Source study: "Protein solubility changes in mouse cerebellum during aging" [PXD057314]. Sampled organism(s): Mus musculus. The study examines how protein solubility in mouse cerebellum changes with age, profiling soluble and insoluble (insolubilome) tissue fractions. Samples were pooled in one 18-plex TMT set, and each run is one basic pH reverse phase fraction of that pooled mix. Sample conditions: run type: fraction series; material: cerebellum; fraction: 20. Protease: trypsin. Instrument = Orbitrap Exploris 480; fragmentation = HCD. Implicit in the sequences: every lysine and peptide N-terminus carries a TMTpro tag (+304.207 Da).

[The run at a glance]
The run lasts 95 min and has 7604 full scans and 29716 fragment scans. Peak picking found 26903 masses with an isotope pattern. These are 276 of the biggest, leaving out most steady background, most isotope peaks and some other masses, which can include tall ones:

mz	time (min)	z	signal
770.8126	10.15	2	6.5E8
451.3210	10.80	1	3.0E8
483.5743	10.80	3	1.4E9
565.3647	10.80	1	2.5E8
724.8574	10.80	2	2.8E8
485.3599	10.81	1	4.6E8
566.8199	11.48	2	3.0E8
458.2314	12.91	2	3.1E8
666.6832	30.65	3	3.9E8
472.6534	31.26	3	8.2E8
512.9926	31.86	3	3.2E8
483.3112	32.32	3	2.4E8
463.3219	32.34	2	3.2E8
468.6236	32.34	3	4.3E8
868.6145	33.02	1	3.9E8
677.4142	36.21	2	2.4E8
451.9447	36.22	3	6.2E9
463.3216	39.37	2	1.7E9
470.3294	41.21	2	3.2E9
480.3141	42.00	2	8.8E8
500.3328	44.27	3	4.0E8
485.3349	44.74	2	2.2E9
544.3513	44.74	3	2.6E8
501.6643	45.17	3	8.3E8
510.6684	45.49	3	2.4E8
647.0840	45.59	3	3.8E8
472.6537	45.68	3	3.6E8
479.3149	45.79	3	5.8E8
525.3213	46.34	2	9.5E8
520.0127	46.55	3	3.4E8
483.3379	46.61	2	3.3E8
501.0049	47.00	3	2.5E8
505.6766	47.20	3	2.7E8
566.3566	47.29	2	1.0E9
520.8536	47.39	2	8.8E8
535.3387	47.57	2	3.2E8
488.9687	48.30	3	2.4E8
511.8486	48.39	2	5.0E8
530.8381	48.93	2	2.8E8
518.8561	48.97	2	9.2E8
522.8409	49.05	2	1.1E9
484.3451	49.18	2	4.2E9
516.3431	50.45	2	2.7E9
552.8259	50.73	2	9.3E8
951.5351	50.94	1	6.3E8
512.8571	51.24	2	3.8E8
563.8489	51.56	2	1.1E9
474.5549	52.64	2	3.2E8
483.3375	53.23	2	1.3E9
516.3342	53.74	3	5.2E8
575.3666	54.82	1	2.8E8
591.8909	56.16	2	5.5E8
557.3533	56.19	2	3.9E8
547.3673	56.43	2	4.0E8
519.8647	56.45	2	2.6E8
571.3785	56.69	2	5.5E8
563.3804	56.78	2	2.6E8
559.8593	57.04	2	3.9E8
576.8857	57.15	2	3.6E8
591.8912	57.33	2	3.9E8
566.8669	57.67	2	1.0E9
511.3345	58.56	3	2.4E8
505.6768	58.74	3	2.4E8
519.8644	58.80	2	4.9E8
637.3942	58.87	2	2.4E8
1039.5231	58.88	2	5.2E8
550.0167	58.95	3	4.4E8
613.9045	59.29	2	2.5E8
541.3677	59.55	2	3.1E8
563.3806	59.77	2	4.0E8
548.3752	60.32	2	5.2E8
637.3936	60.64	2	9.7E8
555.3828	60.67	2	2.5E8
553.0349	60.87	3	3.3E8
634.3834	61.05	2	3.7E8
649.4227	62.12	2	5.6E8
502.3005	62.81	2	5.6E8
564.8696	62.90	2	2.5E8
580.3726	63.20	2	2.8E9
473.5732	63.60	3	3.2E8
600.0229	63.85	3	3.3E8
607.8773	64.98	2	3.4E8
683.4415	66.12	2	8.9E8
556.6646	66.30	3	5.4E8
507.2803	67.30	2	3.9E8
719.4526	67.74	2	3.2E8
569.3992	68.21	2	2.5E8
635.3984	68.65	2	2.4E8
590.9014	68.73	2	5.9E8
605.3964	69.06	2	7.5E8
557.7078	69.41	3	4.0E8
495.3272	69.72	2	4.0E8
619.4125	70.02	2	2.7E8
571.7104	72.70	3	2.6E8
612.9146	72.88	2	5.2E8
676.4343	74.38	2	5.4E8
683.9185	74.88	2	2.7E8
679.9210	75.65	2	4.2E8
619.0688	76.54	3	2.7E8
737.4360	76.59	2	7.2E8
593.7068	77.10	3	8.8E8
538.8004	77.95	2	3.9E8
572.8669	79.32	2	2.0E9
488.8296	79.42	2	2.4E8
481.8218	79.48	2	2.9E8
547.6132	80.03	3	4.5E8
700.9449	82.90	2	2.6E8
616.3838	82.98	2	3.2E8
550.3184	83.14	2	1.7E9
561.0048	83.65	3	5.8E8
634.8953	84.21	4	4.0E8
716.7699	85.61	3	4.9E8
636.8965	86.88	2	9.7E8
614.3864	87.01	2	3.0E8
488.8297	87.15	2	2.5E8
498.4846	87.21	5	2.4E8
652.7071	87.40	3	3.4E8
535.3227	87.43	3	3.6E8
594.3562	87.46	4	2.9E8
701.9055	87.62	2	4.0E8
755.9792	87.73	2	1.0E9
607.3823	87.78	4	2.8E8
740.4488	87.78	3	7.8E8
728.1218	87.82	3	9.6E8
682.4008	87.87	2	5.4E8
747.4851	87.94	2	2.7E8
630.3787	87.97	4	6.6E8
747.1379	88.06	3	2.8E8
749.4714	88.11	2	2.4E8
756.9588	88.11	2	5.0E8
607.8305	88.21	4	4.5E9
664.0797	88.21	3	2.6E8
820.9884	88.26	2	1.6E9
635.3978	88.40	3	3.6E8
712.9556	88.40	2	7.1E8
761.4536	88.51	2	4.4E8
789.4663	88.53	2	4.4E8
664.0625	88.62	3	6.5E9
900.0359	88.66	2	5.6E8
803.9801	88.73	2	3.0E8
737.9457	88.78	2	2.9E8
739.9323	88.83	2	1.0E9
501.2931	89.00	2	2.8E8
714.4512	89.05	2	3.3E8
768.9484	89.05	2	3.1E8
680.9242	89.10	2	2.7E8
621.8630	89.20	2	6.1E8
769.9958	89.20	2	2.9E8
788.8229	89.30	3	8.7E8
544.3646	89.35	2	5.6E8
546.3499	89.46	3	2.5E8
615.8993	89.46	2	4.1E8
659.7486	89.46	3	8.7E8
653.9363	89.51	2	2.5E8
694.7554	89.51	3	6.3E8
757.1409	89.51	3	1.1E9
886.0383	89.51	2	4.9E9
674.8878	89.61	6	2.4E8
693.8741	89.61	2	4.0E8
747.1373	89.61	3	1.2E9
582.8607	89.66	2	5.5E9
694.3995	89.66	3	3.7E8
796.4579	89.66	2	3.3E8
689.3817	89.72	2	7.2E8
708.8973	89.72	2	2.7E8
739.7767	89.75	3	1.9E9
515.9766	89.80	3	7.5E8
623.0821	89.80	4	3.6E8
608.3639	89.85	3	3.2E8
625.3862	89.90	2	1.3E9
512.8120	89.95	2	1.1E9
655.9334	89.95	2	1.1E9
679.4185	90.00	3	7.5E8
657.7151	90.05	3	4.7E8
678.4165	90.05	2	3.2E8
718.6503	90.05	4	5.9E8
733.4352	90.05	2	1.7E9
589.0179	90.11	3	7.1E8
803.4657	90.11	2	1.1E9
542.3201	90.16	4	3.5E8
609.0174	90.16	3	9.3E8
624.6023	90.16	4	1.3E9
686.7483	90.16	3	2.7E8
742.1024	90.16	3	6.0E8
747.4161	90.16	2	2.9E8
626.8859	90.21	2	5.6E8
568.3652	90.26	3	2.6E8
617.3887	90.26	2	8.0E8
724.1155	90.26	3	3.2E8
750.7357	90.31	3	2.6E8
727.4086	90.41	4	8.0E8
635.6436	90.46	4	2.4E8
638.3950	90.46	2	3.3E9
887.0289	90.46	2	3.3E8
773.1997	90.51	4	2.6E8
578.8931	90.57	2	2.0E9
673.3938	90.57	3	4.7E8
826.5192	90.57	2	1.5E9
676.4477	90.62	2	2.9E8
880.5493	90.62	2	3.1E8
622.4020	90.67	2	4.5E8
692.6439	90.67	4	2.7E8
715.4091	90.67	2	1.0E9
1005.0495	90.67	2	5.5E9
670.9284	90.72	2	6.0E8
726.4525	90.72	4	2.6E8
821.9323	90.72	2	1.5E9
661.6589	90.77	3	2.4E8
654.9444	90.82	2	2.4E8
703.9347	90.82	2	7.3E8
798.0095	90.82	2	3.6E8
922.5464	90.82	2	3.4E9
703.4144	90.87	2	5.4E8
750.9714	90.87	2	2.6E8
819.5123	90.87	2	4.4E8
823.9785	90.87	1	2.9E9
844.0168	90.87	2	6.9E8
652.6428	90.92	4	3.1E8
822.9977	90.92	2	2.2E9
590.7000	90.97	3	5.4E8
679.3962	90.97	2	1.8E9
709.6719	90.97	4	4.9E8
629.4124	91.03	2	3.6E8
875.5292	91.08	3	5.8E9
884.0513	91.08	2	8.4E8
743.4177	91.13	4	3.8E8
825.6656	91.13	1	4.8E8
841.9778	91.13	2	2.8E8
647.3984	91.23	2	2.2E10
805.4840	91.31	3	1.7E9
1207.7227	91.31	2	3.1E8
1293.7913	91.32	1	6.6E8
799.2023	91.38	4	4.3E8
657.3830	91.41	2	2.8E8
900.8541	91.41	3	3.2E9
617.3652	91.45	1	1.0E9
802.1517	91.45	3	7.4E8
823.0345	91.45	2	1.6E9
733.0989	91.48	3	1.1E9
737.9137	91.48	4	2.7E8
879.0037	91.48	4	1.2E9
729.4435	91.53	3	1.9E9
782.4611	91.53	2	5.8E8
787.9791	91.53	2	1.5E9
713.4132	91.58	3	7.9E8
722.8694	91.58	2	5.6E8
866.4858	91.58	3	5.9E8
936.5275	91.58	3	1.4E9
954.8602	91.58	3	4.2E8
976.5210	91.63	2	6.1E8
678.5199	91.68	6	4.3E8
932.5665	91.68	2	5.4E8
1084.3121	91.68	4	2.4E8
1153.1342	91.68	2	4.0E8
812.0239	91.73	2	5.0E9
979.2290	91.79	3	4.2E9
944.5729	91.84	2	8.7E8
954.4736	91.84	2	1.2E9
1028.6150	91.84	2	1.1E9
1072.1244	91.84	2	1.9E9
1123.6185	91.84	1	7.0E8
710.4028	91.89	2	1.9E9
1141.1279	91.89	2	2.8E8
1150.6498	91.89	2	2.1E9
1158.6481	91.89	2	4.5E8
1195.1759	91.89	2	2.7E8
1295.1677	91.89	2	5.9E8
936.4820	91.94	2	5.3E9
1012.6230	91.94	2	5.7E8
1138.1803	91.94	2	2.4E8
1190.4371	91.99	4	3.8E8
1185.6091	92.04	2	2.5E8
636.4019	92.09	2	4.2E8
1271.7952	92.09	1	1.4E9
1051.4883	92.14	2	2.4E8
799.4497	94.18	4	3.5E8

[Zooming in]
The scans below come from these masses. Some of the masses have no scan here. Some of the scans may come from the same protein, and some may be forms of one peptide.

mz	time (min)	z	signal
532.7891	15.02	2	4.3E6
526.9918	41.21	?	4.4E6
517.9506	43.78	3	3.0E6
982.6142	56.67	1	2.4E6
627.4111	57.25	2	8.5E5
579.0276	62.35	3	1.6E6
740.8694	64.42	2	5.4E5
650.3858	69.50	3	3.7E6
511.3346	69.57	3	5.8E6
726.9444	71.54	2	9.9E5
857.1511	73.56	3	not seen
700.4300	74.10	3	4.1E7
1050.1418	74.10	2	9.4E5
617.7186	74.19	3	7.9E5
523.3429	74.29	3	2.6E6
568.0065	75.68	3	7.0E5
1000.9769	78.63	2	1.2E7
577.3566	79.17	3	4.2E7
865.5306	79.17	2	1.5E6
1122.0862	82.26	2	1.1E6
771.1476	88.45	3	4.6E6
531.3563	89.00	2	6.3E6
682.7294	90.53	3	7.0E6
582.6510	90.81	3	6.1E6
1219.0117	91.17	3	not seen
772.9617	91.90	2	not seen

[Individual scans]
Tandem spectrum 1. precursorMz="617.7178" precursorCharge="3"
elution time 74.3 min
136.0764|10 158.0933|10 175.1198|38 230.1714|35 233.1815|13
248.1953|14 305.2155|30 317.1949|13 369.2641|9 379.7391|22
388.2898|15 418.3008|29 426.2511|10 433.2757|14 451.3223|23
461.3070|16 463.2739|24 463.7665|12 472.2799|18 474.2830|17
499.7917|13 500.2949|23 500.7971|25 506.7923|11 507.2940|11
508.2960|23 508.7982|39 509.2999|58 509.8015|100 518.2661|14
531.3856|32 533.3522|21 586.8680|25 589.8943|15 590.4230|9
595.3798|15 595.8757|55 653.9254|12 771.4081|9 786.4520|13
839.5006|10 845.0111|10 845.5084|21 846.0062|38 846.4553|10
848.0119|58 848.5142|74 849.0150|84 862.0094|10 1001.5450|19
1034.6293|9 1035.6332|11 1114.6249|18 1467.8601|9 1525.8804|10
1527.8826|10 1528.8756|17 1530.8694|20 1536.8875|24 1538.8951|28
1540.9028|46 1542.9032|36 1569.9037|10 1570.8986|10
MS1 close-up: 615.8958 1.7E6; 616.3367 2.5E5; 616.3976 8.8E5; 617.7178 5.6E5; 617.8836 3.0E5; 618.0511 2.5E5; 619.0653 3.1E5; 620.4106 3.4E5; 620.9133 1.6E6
Peak annotations: y1-NH3 at 158.09; y1 at 175.12; intact tag at 305.22; y3 at 317.19; b1^2+ at 369.26; b4^2+ at 533.35; b5^2+ at 589.89; b6^2+ at 653.93; y7 at 786.45; y9 at 1001.55; y10 at 1114.62
Assignment: KLSQLQVEAAR
Reliability: 90%
Protein: RNA-binding protein 27 (Rbm27, Q5SFM8)

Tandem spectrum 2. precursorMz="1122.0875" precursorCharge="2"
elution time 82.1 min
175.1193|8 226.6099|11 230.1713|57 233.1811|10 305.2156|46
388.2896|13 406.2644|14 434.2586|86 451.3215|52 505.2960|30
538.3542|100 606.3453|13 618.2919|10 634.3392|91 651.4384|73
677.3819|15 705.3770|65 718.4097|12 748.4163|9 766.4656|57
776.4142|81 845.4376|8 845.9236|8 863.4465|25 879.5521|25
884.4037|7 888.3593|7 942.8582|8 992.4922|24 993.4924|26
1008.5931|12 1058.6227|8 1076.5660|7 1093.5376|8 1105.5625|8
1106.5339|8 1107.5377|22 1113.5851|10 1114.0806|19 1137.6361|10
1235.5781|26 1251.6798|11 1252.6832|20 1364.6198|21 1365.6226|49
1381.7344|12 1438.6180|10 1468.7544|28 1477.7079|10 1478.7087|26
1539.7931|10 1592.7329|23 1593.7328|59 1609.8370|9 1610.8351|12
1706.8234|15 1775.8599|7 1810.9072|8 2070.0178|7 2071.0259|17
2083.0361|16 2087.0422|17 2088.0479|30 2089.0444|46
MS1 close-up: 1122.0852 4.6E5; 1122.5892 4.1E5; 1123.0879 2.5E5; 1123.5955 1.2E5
Peak annotations: intact tag at 305.22; a1 at 406.26; b1 at 434.26; y1 at 451.32; b2 at 505.30; y2 at 538.35; a3 at 606.35; b3 at 634.34; y3 at 651.44; a4 at 677.38; b4 at 705.38; a5 at 748.42; y4 at 766.47; b5 at 776.41; b6-H2O at 845.44; b6 at 863.45; y5 at 879.55; b7 at 992.49; b7 isotope at 993.49; y6 at 1008.59; b8 at 1106.53; y7 at 1137.64; b9 at 1235.58; y8 at 1251.68; b10 at 1364.62; b11 at 1477.71; b12 at 1592.73; y12 at 1609.84; y12 isotope at 1610.84
Assignment: EAEAASENEEIDISK
Reliability: 99%
Protein: FRY like transcription coactivator (Fryl, F8VQ05)

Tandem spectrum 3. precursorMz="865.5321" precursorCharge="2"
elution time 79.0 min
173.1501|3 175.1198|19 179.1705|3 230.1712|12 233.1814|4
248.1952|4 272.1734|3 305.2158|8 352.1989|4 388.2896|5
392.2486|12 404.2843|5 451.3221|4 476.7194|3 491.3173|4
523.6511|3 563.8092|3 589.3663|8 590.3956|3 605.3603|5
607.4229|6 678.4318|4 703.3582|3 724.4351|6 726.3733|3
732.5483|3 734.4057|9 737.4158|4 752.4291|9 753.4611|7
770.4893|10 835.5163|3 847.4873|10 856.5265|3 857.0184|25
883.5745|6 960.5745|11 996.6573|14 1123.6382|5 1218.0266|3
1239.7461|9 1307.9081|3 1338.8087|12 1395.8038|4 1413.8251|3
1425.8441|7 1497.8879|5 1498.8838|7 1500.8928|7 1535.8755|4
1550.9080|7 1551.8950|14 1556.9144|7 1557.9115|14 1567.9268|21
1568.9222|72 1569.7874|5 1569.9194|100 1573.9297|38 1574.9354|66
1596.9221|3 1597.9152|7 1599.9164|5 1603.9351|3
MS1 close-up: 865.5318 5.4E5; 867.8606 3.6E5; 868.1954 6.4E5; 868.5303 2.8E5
Peak annotations: y1 at 175.12; intact tag at 305.22; b1 at 392.25; b2 at 491.32; y2-NH3 at 590.40; b3 at 605.36; y2 at 607.42; b4 at 734.41; y3-NH3 at 753.46; y3 at 770.49; b5 at 847.49; p-H2O^2+ at 856.53; p-NH3^2+ at 857.02; y4 at 883.57; b6 at 960.57; y5 at 996.66; b7 at 1123.64; y7 at 1239.75; y8 at 1338.81
Assignment: SVNELIYKR
Reliability: 99%
Protein: Large ribosomal subunit protein uL30 (Rpl7, P14148)

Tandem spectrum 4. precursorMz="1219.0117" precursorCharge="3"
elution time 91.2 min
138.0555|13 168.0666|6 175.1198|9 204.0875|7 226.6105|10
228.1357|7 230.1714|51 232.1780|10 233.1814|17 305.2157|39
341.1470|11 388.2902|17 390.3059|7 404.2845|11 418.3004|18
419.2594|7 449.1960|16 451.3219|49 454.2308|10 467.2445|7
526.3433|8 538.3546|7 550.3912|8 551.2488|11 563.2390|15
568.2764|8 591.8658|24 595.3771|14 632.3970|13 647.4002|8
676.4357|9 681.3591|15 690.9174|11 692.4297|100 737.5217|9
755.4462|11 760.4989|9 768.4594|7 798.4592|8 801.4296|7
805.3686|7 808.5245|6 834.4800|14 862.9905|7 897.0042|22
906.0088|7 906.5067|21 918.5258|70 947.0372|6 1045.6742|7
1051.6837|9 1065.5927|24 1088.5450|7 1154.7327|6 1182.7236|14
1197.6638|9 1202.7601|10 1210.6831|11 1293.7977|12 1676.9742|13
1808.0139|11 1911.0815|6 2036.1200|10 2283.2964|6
Peak annotations: int NL at 228.14; intact tag at 305.22; int PEN at 341.15; y1 at 451.32; int PENL at 454.23; b5^2+ at 526.34; y2 at 538.35; int PENLN at 568.28; b6^2+ at 591.87; y3 at 595.38; int PENLNL at 681.36; b8^2+ at 690.92; y4 at 692.43; b1 at 737.52; b11^2+ at 798.46; b14-H2O^2+ at 897.00; b14^2+ at 906.01; y6 at 918.53; b15-NH3^2+ at 947.04; b5 at 1051.68; y7 at 1065.59; a6 at 1154.73; b6 at 1182.72
Assignment: KAVGSMPTAGSAGSVPENLNLFPEPGSK
Reliability: 90%
Protein: Stromal membrane-associated protein 2 (Smap2, Q7TN29)

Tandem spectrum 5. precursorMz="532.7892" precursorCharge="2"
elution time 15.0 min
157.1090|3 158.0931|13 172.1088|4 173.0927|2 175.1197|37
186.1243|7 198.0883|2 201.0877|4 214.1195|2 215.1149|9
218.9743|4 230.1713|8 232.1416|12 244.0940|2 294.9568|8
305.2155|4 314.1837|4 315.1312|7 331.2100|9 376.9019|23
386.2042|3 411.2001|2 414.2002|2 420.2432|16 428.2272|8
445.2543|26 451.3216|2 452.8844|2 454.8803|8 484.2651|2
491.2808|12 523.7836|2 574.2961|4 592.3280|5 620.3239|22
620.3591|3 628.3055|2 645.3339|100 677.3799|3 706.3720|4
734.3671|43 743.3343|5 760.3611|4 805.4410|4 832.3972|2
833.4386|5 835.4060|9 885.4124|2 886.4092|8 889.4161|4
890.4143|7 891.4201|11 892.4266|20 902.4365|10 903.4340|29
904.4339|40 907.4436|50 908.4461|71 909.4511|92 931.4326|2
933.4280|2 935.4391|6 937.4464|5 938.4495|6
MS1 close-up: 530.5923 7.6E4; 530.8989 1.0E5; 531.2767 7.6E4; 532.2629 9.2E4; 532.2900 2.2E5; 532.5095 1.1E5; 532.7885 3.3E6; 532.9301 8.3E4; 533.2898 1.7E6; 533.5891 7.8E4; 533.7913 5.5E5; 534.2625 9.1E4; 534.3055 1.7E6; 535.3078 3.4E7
Peak annotations: y1-H2O at 157.11; y1-NH3 at 158.09; y1 at 175.12; y2-NH3 at 215.11; y2 at 232.14; intact tag at 305.22; y3-NH3 at 314.18; int AEN at 315.13; y3 at 331.21; int AENV at 414.20; b1 at 420.24; y4-NH3 at 428.23; y4 at 445.25; b2 at 491.28; p-H2O^2+ at 523.78; y5 at 574.30; a3 at 592.33; b3 at 620.32; y6-NH3 at 628.31; y6 at 645.33; a4 at 706.37; b4 at 734.37; a5 at 805.44; b5 at 833.44
Assignment: DAENVGR
Reliability: 99%
Protein: Calcium-dependent secretion activator 1 (Cadps, Q80TJ1)

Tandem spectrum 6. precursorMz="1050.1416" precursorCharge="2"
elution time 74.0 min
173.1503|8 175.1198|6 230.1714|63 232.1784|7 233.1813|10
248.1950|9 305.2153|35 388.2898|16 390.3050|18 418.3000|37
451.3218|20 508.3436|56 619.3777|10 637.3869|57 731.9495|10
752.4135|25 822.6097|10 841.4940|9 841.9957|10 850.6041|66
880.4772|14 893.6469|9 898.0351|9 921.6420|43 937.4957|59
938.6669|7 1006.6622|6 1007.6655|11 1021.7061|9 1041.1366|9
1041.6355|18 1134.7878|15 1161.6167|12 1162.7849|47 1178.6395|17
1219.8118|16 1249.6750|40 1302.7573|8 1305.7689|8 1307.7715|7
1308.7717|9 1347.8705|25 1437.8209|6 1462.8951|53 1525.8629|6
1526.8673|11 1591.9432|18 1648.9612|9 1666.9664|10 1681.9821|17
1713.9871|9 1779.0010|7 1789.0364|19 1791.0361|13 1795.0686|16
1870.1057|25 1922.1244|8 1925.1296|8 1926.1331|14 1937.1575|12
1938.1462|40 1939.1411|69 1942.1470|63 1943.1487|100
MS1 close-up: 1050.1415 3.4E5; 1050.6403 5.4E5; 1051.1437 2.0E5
Peak annotations: intact tag at 305.22; a1 at 390.31; b1 at 418.30; y1 at 451.32; y2 at 508.34; y3-H2O at 619.38; y3 at 637.39; b8^2+ at 731.95; y4 at 752.41; a2 at 822.61; y10^2+ at 841.49; y10^2+ isotope at 842.00; b2 at 850.60; y5 at 880.48; a3 at 893.65; b3 at 921.64; y6 at 937.50; p-H2O^2+ at 1041.14; p-NH3^2+ at 1041.64; a5 at 1134.79; y8-NH3 at 1161.62; b5 at 1162.78; y8 at 1178.64; b6 at 1219.81; y9 at 1249.68; b7 at 1347.87; b8 at 1462.90; b9 at 1591.94; b10 at 1648.96; y10 at 1681.98
Assignment: LKAQLGQDEGK
Reliability: 99%
Protein: Histidine--tRNA ligase, cytoplasmic (Hars1, Q61035)

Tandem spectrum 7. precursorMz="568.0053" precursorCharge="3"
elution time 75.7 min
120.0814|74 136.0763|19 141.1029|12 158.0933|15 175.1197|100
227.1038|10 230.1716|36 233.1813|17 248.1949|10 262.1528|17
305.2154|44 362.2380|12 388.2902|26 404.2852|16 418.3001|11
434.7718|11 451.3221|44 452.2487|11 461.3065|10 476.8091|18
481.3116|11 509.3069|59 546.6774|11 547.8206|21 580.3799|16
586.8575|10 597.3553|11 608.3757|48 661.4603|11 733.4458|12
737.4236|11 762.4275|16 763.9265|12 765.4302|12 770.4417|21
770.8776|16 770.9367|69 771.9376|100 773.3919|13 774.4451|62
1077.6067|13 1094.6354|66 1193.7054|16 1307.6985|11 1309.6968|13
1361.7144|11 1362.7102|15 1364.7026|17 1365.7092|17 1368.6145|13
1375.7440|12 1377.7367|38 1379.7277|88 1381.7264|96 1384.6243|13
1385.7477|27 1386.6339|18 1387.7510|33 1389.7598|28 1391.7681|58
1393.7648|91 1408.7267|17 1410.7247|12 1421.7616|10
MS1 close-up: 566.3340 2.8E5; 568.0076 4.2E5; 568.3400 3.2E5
Peak annotations: immonium F at 120.08; y1-NH3 at 158.09; y1 at 175.12; intact tag at 305.22; b1 at 362.24; y4^2+ at 434.77; a2 at 481.31; b2 at 509.31; y6^2+ at 547.82; a3 at 580.38; y7^2+ at 597.36; b3 at 608.38; y6-NH3 at 1077.61; y6 at 1094.64; y7 at 1193.71
Assignment: GFVPEKNFR
Reliability: 99%
Protein: Thyroid hormone receptor-associated protein 3 (Thrap3, Q569Z6)

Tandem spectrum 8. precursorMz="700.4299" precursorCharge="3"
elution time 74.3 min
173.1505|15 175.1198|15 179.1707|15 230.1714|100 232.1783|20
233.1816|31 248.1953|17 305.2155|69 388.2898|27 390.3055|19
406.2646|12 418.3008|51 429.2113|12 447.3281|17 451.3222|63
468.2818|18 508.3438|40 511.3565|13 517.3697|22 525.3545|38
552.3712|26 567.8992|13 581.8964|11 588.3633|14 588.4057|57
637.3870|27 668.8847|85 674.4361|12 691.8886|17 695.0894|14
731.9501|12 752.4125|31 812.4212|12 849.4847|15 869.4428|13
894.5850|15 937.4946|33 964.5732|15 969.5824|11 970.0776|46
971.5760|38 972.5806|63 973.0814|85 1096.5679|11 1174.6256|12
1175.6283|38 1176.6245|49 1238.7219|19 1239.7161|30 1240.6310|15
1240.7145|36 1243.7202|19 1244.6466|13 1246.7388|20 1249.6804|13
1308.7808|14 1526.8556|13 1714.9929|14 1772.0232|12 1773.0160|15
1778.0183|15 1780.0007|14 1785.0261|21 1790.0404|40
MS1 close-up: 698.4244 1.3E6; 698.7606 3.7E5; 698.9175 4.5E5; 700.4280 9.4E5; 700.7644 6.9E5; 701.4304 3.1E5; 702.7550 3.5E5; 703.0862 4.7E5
The same neutral mass as scan 6, at another charge and at about the same time. Recurring here: that scan's b1, b8^2+, y1, y2, y3, y4, y6 and y9.
Peak annotations: intact tag at 305.22; a1 at 390.31; b1 at 418.30; y1 at 451.32; y2 at 508.34; b4^2+ at 525.35; b5^2+ at 581.90; y3 at 637.39; b7^2+ at 674.44; b8^2+ at 731.95; y4 at 752.41; y6 at 937.49; y9 at 1249.68
Assignment: LKAQLGQDEGK
Reliability: 99%
Protein: Histidine--tRNA ligase, cytoplasmic (Hars1, Q61035)

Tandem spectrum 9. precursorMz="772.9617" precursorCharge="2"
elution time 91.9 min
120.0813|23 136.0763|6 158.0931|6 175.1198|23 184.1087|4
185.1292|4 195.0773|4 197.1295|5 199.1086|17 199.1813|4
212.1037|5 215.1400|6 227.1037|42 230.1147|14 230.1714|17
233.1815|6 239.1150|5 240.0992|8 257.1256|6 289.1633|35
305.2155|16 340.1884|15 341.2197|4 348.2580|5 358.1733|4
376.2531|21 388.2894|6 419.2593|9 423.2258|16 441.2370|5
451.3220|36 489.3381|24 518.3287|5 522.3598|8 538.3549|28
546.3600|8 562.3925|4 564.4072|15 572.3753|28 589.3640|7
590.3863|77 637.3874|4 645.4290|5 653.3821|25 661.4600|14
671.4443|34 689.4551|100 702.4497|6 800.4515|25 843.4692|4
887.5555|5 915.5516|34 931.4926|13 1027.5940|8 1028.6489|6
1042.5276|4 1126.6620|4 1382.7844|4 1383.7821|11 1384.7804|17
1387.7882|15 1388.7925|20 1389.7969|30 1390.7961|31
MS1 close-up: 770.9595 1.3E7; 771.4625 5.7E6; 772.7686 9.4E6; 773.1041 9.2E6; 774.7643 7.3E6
Peak annotations: y1-NH3 at 158.09; y1 at 175.12; y3 at 289.16; intact tag at 305.22; b1 at 419.26; b2 at 518.33; b3 at 589.36; b4 at 702.45; y9 at 843.47; y11 at 1027.59; b8 at 1028.65; y12 at 1126.66
Assignment: NVALALAALDGGR
Reliability: 90%
Protein: Lysophospholipid acyltransferase LPCAT4 (Lpcat4, Q6NVG1)

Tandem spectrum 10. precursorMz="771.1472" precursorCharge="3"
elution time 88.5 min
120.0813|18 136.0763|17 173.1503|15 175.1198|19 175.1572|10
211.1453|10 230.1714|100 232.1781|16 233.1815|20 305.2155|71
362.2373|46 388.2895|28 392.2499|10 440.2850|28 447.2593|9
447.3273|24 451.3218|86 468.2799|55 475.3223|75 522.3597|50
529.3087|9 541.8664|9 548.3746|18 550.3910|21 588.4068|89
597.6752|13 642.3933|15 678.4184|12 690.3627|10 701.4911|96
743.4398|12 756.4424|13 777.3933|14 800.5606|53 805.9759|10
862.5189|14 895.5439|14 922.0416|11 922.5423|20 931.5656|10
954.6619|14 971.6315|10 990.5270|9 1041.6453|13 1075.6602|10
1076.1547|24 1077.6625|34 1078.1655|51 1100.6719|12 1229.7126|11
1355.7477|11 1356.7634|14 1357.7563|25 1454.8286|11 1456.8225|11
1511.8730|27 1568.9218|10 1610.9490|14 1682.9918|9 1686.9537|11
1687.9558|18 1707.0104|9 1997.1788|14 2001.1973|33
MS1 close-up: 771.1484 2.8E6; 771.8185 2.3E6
Peak annotations: intact tag at 305.22; b1 at 362.24; a2 at 447.33; y1 at 451.32; b2 at 475.32; y2 at 522.36; y4^2+ at 541.87; b3 at 588.41; b4 at 701.49; y8^2+ at 756.44; b5 at 800.56; y9^2+ at 805.98; y10^2+ at 862.52; b11^2+ at 895.54; b12-NH3^2+ at 922.54; y3 at 954.66; b7 at 971.63; b8 at 1100.67; b9 at 1229.71; y8 at 1511.87; y9 at 1610.95; y10-NH3 at 1707.01
Assignment: GIILVGNEEQKAK
Reliability: 99%
Protein: Complex I assembly factor ACAD9, mitochondrial (Acad9, Q8JZN5)

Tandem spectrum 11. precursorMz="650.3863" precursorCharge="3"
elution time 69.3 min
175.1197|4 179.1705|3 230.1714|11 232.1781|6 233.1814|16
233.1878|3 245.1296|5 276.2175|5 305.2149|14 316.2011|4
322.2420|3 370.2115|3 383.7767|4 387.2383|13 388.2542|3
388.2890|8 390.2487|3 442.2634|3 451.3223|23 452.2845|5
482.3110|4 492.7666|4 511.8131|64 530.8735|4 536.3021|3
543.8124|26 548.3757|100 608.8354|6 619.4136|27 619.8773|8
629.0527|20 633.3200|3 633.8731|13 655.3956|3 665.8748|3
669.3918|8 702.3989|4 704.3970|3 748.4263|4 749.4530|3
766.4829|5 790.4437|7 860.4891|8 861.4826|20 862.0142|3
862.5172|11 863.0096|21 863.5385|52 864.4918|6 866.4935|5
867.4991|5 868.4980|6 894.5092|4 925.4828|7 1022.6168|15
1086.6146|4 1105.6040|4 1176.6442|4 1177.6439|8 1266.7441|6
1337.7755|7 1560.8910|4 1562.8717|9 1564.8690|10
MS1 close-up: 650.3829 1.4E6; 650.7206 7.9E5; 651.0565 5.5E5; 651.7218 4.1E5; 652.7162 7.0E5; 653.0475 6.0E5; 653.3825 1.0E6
Peak annotations: intact tag at 305.21; y1 at 451.32; b4^2+ at 543.81; y2 at 548.38; y3 at 619.41; p-CH4SO^3+ at 629.05; b6^2+ at 665.87; y8^2+ at 749.45; y4 at 766.48; y5 at 863.54; b4-CH4SO at 1022.62; b4 at 1086.61; b6-CH4SO at 1266.74; b7-CH4SO at 1337.78
Assignment: M[Oxidation]KSDPFAPK
Reliability: 99%
Protein: Thyroid hormone receptor-associated protein 3 (Thrap3, Q569Z6)

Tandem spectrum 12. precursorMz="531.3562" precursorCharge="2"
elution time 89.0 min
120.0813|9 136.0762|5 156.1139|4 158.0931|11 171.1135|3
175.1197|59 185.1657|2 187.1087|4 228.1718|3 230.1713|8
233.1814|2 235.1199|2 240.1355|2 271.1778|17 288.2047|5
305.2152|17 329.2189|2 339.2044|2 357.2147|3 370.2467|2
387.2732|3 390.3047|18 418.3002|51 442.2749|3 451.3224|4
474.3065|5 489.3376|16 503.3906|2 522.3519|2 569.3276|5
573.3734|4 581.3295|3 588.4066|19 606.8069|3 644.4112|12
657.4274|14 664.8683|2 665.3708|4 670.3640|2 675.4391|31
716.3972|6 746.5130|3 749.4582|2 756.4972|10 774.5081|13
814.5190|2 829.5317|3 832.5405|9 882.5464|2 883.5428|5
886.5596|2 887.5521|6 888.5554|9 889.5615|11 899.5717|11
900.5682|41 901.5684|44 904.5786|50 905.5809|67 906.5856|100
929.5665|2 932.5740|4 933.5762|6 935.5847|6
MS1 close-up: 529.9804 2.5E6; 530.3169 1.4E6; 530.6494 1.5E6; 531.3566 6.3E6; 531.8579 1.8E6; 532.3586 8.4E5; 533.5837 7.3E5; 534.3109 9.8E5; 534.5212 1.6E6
Peak annotations: y1-NH3 at 158.09; y1 at 175.12; y2-NH3 at 271.18; y2 at 288.20; intact tag at 305.22; int AVSV at 357.21; y3-NH3 at 370.25; y3 at 387.27; a1 at 390.30; b1 at 418.30; y4 at 474.31; b2 at 489.34; p-H2O^2+ at 522.35; y5 at 573.37; b3 at 588.41; y6 at 644.41; b4-H2O at 657.43; b4 at 675.44; a5 at 746.51; b5-H2O at 756.50; b5 at 774.51
Assignment: LAVSVLR
Reliability: 99%
Protein: FRY like transcription coactivator (Fryl, F8VQ05)

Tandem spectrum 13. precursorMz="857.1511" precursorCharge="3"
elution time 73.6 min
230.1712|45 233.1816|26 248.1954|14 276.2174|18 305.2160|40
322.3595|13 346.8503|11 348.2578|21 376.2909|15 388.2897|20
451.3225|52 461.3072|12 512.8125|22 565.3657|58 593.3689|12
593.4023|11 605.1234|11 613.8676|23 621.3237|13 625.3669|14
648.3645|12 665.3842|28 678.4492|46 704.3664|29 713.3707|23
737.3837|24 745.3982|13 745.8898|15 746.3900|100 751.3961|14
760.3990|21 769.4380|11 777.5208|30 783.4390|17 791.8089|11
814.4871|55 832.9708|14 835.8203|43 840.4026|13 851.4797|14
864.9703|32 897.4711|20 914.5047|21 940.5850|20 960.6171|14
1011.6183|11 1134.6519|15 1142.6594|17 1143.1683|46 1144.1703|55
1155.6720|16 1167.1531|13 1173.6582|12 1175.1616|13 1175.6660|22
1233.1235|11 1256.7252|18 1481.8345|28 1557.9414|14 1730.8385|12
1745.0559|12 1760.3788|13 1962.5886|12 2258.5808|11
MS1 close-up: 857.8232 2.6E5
Peak annotations: intact tag at 305.22; y1 at 451.32; y2 at 565.37; b6-H2O^2+ at 648.36; y3 at 678.45; y4 at 777.52; p-CH4SO^3+ at 835.82; p-NH3^3+ at 851.48; y5 at 940.59; y6 at 1011.62; y8 at 1155.67; y9 at 1256.73; y11 at 1481.83
Assignment: M[Oxidation]M[Oxidation]GKPQTSGAYVLNK
Reliability: 99%
Protein: RNA-binding protein 27 (Rbm27, Q5SFM8)

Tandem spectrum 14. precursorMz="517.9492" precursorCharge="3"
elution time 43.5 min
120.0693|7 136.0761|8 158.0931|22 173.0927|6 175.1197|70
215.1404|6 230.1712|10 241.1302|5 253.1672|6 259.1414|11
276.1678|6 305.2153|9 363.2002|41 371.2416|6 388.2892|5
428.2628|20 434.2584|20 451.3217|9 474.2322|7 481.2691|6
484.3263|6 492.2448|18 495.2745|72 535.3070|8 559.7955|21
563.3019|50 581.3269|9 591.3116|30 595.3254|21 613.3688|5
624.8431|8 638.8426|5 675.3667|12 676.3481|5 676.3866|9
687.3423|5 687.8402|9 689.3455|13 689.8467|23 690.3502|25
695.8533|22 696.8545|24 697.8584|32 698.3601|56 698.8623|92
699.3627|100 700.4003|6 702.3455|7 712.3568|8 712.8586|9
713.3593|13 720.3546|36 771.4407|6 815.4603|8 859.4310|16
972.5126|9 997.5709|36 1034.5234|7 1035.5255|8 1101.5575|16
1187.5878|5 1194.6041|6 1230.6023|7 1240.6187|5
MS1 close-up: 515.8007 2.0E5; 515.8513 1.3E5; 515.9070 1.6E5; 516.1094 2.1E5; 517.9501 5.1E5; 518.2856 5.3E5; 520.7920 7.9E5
Peak annotations: y1-NH3 at 158.09; y1 at 175.12; y2-NH3 at 259.14; y2 at 276.17; intact tag at 305.22; y3 at 363.20; b1 at 434.26; y4-H2O at 474.23; b5^2+ at 481.27; y4 at 492.24; y8^2+ at 495.27; a2 at 535.31; y9^2+ at 559.80; b2 at 563.30; y5 at 591.31; b7^2+ at 595.33; b8^2+ at 638.84; b3 at 676.39; y6-H2O at 702.35; y6 at 720.35; b4-NH3 at 815.46; y7-NH3 at 859.43; y8-NH3 at 972.51; y9-NH3 at 1101.56
Assignment: EELREVESTR
Reliability: 99%
Protein: Early endosome antigen 1 (Eea1, Q8BL66)

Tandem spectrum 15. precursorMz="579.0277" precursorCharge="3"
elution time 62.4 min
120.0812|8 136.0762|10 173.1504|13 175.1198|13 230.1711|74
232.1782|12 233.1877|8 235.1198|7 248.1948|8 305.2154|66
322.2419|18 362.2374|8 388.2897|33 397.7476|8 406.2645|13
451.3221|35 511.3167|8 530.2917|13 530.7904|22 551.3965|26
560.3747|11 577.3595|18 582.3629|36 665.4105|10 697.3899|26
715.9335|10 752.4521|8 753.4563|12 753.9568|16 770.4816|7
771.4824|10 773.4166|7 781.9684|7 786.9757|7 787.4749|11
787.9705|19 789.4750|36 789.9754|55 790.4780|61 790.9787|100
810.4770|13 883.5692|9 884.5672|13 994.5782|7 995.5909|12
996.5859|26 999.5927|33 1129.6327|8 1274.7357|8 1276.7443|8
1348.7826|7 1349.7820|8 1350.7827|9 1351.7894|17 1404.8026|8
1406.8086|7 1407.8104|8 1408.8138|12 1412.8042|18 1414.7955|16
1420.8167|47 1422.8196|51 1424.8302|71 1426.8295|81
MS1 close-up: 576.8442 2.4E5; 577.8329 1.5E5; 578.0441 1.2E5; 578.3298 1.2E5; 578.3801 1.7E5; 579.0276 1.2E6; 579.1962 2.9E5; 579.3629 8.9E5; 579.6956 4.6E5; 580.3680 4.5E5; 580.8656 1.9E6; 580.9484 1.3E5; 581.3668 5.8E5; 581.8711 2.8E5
Peak annotations: intact tag at 305.22; b1 at 406.26; y1 at 451.32; b5^2+ at 577.36; y2 at 582.36; y6^2+ at 665.41; y3 at 697.39; y4 at 810.48
Assignment: TSKIDMK
Reliability: 90%
Protein: CYFIP-related Rac1 interactor A (Cyria, Q8BHZ0) (or a close relative)

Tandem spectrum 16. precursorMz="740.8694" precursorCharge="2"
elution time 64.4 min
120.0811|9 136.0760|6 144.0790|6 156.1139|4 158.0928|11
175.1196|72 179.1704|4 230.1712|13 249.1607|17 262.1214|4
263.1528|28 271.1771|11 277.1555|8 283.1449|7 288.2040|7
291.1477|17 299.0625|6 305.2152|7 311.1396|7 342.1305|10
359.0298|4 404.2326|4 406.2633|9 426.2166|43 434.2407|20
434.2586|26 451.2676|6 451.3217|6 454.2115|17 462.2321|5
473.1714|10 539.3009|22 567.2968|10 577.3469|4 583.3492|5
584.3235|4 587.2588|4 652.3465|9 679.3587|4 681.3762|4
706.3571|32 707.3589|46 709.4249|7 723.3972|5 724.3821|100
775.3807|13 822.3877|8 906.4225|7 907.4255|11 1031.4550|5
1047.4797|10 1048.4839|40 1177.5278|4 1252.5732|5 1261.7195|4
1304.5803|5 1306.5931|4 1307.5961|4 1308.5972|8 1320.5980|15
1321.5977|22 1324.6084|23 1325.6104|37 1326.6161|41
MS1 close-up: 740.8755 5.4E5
Peak annotations: y1-NH3 at 158.09; y1 at 175.12; intact tag at 305.22; int PED at 342.13; a1 at 406.26; b1 at 434.26; y4 at 462.23; int PEDM at 473.17; y6 at 706.36; b4 at 775.38; b5 at 906.42; y9 at 1047.48
Assignment: EPEDMITGER
Reliability: 60%
Alternatives: something unlisted (confidence 40%)
Protein: FRY like transcription coactivator (Fryl, F8VQ05), if the peptide is right

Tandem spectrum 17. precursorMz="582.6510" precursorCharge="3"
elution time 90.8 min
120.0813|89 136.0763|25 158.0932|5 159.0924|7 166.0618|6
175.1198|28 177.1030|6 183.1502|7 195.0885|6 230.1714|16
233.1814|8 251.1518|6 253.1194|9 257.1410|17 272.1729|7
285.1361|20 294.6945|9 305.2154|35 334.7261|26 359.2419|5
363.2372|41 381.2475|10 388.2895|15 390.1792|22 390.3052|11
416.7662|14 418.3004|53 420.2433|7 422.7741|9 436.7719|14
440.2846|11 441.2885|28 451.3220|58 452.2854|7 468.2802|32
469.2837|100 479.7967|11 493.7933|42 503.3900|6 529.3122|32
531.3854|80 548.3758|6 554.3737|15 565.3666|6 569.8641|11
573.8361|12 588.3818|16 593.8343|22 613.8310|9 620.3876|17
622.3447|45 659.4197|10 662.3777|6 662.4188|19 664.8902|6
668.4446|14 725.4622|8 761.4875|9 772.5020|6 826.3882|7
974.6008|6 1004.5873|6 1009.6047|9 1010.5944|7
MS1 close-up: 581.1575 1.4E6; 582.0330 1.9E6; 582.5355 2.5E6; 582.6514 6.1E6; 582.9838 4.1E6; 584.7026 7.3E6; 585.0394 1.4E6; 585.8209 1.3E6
Peak annotations: immonium F at 120.08; int HG at 195.09; int LH at 251.15; y2 at 253.12; int HF-CO at 257.14; int HF at 285.14; intact tag at 305.22; b3^2+ at 334.73; b4^2+ at 363.24; y3 at 390.18; a1 at 390.31; b1 at 418.30; b5^2+ at 436.77; b6^2+ at 493.79; a2 at 503.39; b7^2+ at 529.31; b2 at 531.39; b8^2+ at 593.83; b9-NH3^2+ at 613.83; b9^2+ at 622.34; b3 at 668.44; b4 at 725.46
Assignment: LLHGFNAEGIHFS
Reliability: 99%
Protein: Dimethyladenosine transferase (Dimt1, Q9D0D4)

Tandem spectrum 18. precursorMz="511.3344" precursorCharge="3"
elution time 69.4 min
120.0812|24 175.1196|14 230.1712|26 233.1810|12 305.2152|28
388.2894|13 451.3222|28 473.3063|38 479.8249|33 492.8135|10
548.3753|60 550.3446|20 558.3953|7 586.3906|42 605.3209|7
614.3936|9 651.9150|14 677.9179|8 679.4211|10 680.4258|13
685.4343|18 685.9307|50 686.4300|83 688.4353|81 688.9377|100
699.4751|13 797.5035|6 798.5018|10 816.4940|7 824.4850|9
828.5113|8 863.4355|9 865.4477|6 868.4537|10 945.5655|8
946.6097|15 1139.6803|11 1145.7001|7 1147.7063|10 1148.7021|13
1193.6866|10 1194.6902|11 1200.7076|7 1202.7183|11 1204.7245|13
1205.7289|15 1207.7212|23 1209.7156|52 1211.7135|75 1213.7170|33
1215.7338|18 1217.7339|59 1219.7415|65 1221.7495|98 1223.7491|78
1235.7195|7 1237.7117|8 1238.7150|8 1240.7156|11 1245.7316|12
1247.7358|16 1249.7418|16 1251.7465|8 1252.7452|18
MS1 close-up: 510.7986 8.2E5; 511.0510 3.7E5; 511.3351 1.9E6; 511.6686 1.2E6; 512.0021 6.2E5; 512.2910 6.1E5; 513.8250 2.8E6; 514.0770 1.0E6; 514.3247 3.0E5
Peak annotations: intact tag at 305.22; y1 at 451.32; b2 at 473.31; b6^2+ at 492.81; y2 at 548.38; a3 at 558.40; b3 at 586.39; b4 at 699.48; y4-NH3 at 816.49; b5 at 828.51; y5 at 946.61
Assignment: PALLERPK
Reliability: 90%
Protein: G protein pathway suppressor 2 (Gps2, Q921N8)

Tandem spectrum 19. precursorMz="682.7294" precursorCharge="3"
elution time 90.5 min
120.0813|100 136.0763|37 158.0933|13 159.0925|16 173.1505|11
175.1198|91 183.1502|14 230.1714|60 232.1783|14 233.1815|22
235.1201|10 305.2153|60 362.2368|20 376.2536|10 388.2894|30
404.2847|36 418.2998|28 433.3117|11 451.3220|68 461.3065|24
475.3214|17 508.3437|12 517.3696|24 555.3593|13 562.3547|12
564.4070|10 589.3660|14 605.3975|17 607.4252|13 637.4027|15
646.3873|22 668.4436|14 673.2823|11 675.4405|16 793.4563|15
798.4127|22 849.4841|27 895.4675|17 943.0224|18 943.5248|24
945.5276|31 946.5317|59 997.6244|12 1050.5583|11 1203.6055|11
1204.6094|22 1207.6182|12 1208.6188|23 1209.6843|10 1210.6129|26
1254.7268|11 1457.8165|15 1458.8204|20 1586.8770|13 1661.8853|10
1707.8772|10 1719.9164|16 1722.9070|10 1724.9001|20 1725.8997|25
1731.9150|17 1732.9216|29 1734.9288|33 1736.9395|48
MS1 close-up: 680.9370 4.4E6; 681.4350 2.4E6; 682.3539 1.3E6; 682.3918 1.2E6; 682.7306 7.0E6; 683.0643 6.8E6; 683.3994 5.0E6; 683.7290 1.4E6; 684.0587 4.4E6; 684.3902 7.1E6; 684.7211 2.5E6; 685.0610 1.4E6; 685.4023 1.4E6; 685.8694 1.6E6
Peak annotations: immonium F at 120.08; y1-NH3 at 158.09; y1 at 175.12; intact tag at 305.22; b1 at 362.24; a2 at 433.31; b2 at 461.31; b3 at 589.37; y2 at 607.43; b4 at 646.39; int LEK at 675.44; b5 at 793.46; b7 at 1050.56; y9 at 1457.82; y9 isotope at 1458.82
Assignment: GVQGFQEFLEKR
Reliability: 99%
Protein: Constitutive coactivator of PPAR-gamma-like protein 2 (Fam120c, Q8C3F2)

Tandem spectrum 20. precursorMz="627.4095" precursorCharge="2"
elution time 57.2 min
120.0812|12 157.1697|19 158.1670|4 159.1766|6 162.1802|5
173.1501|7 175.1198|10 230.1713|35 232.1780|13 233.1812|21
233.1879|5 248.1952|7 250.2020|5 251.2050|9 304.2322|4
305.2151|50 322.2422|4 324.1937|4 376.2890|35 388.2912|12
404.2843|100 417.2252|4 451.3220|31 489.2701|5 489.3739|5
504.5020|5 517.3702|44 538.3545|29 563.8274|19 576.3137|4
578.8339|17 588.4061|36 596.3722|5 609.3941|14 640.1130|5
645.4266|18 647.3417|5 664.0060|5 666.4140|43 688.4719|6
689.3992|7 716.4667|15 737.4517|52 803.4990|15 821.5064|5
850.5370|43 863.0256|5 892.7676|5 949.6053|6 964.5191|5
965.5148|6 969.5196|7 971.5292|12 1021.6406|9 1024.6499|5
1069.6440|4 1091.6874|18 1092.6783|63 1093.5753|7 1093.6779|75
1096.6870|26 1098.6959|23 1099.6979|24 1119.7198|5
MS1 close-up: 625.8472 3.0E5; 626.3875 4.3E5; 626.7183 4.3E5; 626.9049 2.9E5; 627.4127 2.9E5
Peak annotations: intact tag at 305.22; a1 at 376.29; b1 at 404.28; y1 at 451.32; a2 at 489.37; b2 at 517.37; y2 at 538.35; b3 at 588.41; y3 at 609.39; b4 at 645.43; y4 at 666.41; a5 at 688.47; b5 at 716.47; y5 at 737.45; b6 at 803.50; y6 at 850.54
Assignment: VIAGASK
Reliability: 99%
Protein: Thyroid hormone receptor-associated protein 3 (Thrap3, Q569Z6)

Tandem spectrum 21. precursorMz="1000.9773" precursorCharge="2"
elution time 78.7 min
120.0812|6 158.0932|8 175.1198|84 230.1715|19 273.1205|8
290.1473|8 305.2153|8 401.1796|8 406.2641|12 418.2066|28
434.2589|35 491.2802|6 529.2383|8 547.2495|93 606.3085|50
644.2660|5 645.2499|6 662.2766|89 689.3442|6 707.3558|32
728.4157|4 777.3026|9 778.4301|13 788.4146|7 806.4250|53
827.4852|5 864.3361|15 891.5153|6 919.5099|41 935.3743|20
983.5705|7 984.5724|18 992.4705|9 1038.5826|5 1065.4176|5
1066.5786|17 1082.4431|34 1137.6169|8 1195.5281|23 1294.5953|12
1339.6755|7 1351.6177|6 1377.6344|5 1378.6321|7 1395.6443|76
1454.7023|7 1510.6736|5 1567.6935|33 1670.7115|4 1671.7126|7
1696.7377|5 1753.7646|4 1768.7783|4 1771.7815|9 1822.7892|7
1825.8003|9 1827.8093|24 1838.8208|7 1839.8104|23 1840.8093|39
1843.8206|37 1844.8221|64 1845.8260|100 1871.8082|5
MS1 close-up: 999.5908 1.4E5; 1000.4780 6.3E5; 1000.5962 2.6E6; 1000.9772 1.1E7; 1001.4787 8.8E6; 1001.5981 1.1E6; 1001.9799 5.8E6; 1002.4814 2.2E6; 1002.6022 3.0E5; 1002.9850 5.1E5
Peak annotations: immonium F at 120.08; y1-NH3 at 158.09; y1 at 175.12; y2-NH3 at 273.12; y2 at 290.15; intact tag at 305.22; y3-NH3 at 401.18; a1 at 406.26; y3 at 418.21; b1 at 434.26; b2 at 491.28; y4-H2O at 529.24; y4 at 547.25; b3 at 606.31; y5-H2O at 644.27; y5-NH3 at 645.25; y5 at 662.28; b4-H2O at 689.34; b4 at 707.36; y6 at 777.30; a5 at 778.43; b5-H2O at 788.41; b5 at 806.43; y7 at 864.34; a6 at 891.52; b6 at 919.51; y8 at 935.37; p-NH3^2+ at 992.47; a7 at 1038.58; y9-NH3 at 1065.42; b7 at 1066.58; y9 at 1082.44; b8 at 1137.62; y10 at 1195.53; y11 at 1294.60; b10 at 1339.68; y12-H2O at 1377.63; y12-H2O isotope at 1378.63; y12 at 1395.64; b11 at 1454.70; y13 at 1510.67; y14 at 1567.69
Assignment: EGDTVIFASDDEQDR
Reliability: 99%
Protein: Calcium-dependent secretion activator 1 (Cadps, Q80TJ1) (or a close relative)

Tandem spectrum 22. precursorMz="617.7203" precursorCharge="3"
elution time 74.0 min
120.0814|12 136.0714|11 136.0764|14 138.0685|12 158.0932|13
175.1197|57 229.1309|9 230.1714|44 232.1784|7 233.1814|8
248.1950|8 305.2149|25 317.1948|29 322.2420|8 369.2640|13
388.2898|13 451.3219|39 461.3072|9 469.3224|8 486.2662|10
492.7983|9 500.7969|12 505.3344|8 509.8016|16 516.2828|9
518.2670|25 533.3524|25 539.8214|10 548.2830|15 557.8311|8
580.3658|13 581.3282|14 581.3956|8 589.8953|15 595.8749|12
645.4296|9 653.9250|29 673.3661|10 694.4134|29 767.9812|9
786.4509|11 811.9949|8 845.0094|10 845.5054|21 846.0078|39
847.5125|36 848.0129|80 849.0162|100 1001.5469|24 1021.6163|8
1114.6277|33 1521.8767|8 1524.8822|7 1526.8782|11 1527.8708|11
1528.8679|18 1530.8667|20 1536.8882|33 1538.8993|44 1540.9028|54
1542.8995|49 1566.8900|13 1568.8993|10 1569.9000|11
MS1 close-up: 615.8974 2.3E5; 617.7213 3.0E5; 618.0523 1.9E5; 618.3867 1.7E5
Same precursor as scan 1 and at about the same time. Recurring here: scan 1's b4^2+, b5^2+, b6^2+, y1, y3, y7, y9 and y10.
Peak annotations: y1-NH3 at 158.09; y1 at 175.12; y2-NH3 at 229.13; intact tag at 305.21; y3 at 317.19; b1^2+ at 369.26; b3^2+ at 469.32; b4^2+ at 533.35; b5^2+ at 589.90; b6^2+ at 653.93; y6 at 673.37; b8^2+ at 767.98; y7 at 786.45; y9 at 1001.55; y10 at 1114.63
Assignment: KLSQLQVEAAR
Reliability: 99%
Protein: RNA-binding protein 27 (Rbm27, Q5SFM8)

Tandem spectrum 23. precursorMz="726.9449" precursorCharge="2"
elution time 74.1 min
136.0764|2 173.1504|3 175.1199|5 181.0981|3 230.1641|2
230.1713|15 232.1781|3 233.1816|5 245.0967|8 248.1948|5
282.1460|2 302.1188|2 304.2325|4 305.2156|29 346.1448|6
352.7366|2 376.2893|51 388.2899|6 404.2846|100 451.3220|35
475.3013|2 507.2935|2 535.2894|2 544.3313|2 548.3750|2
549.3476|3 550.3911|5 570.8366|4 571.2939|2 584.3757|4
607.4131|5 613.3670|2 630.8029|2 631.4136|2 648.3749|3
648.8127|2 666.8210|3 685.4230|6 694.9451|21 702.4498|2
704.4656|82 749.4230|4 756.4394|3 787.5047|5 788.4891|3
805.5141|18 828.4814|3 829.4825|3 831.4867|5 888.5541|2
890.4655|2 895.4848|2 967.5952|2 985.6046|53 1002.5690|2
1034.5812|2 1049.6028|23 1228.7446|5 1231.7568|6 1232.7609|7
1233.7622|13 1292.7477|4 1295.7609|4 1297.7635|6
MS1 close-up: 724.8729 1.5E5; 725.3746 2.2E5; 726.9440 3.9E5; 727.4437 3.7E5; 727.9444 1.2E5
Peak annotations: int PM[Oxidation] at 245.10; intact tag at 305.22; int PM[Oxidation]T at 346.14; y4^2+ at 352.74; a1 at 376.29; b1 at 404.28; y1 at 451.32; y2 at 550.39; b3-CH4SO at 584.38; y3 at 607.41; b3 at 648.37; b4-CH4SO at 685.42; p-CH4SO^2+ at 694.95; y4 at 704.47; b4 at 749.42; y5-H2O at 787.50; y5-NH3 at 788.49; y5 at 805.51; y6-CH4SO at 888.55; y7-CH4SO at 985.60; b7 at 1002.57; y7 at 1049.60
Assignment: VPM[Oxidation]TPGVK
Reliability: 99%
Protein: Sarcoplasmic/endoplasmic reticulum calcium ATPase 2 (Atp2a2, O55143)

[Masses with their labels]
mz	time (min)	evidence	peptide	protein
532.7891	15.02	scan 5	DAENVGR	Cadps
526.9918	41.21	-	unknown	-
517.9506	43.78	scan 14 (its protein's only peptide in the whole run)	EELREVESTR	Eea1 (rests on one peptide)
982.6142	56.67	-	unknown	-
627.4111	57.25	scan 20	VIAGASK	Thrap3
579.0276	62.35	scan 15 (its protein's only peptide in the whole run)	TSKIDMK	Cyria (or a close relative) (rests on one peptide)
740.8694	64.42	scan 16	EPEDMITGER (uncertain)	Fryl, if the peptide is right
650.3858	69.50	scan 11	M[Oxidation]KSDPFAPK	Thrap3
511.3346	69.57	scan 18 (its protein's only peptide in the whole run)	PALLERPK	Gps2 (rests on one peptide)
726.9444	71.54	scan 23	VPM[Oxidation]TPGVK	Atp2a2
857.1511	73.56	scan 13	M[Oxidation]M[Oxidation]GKPQTSGAYVLNK	Rbm27
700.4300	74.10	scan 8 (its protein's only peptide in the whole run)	LKAQLGQDEGK	Hars1 (rests on one peptide)
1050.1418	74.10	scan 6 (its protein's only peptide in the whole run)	LKAQLGQDEGK	Hars1 (rests on one peptide)
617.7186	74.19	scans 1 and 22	KLSQLQVEAAR	Rbm27
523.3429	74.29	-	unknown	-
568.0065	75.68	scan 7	GFVPEKNFR	Thrap3
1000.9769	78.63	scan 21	EGDTVIFASDDEQDR	Cadps (or a close relative)
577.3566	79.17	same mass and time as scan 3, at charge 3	SVNELIYKR	Rpl7
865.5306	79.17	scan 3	SVNELIYKR	Rpl7
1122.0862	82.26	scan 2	EAEAASENEEIDISK	Fryl
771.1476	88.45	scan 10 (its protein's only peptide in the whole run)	GIILVGNEEQKAK	Acad9 (rests on one peptide)
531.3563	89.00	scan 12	LAVSVLR	Fryl
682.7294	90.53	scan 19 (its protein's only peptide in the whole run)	GVQGFQEFLEKR	Fam120c (rests on one peptide)
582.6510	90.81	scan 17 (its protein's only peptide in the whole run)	LLHGFNAEGIHFS	Dimt1 (rests on one peptide)
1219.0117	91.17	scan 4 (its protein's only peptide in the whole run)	KAVGSMPTAGSAGSVPENLNLFPEPGSK	Smap2 (rests on one peptide)
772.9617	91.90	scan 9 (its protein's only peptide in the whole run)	NVALALAALDGGR	Lpcat4 (rests on one peptide)

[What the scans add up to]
- Scans 1, 13 and 22: 2 peptides of RNA-binding protein 27 (Rbm27, Q5SFM8). These scans cover residues 731-745 and 926-936 of its 1060 residues.
- Scans 2 and 12: 2 peptides of FRY like transcription coactivator (Fryl, F8VQ05). These scans cover residues 705-711 and 2875-2889 of its 3007 residues. Scan 16 may belong here too.
- Scans 5 and 21: 2 peptides of Calcium-dependent secretion activator 1 (Cadps, Q80TJ1). These scans cover residues 596-610 and 867-873 of its 1355 residues. 1 of the peptides could also come from a close relative.
- Scans 7, 11 and 20: 3 peptides of Thyroid hormone receptor-associated protein 3 (Thrap3, Q569Z6). These scans cover residues 385-393, 453-459 and 511-519 of its 951 residues.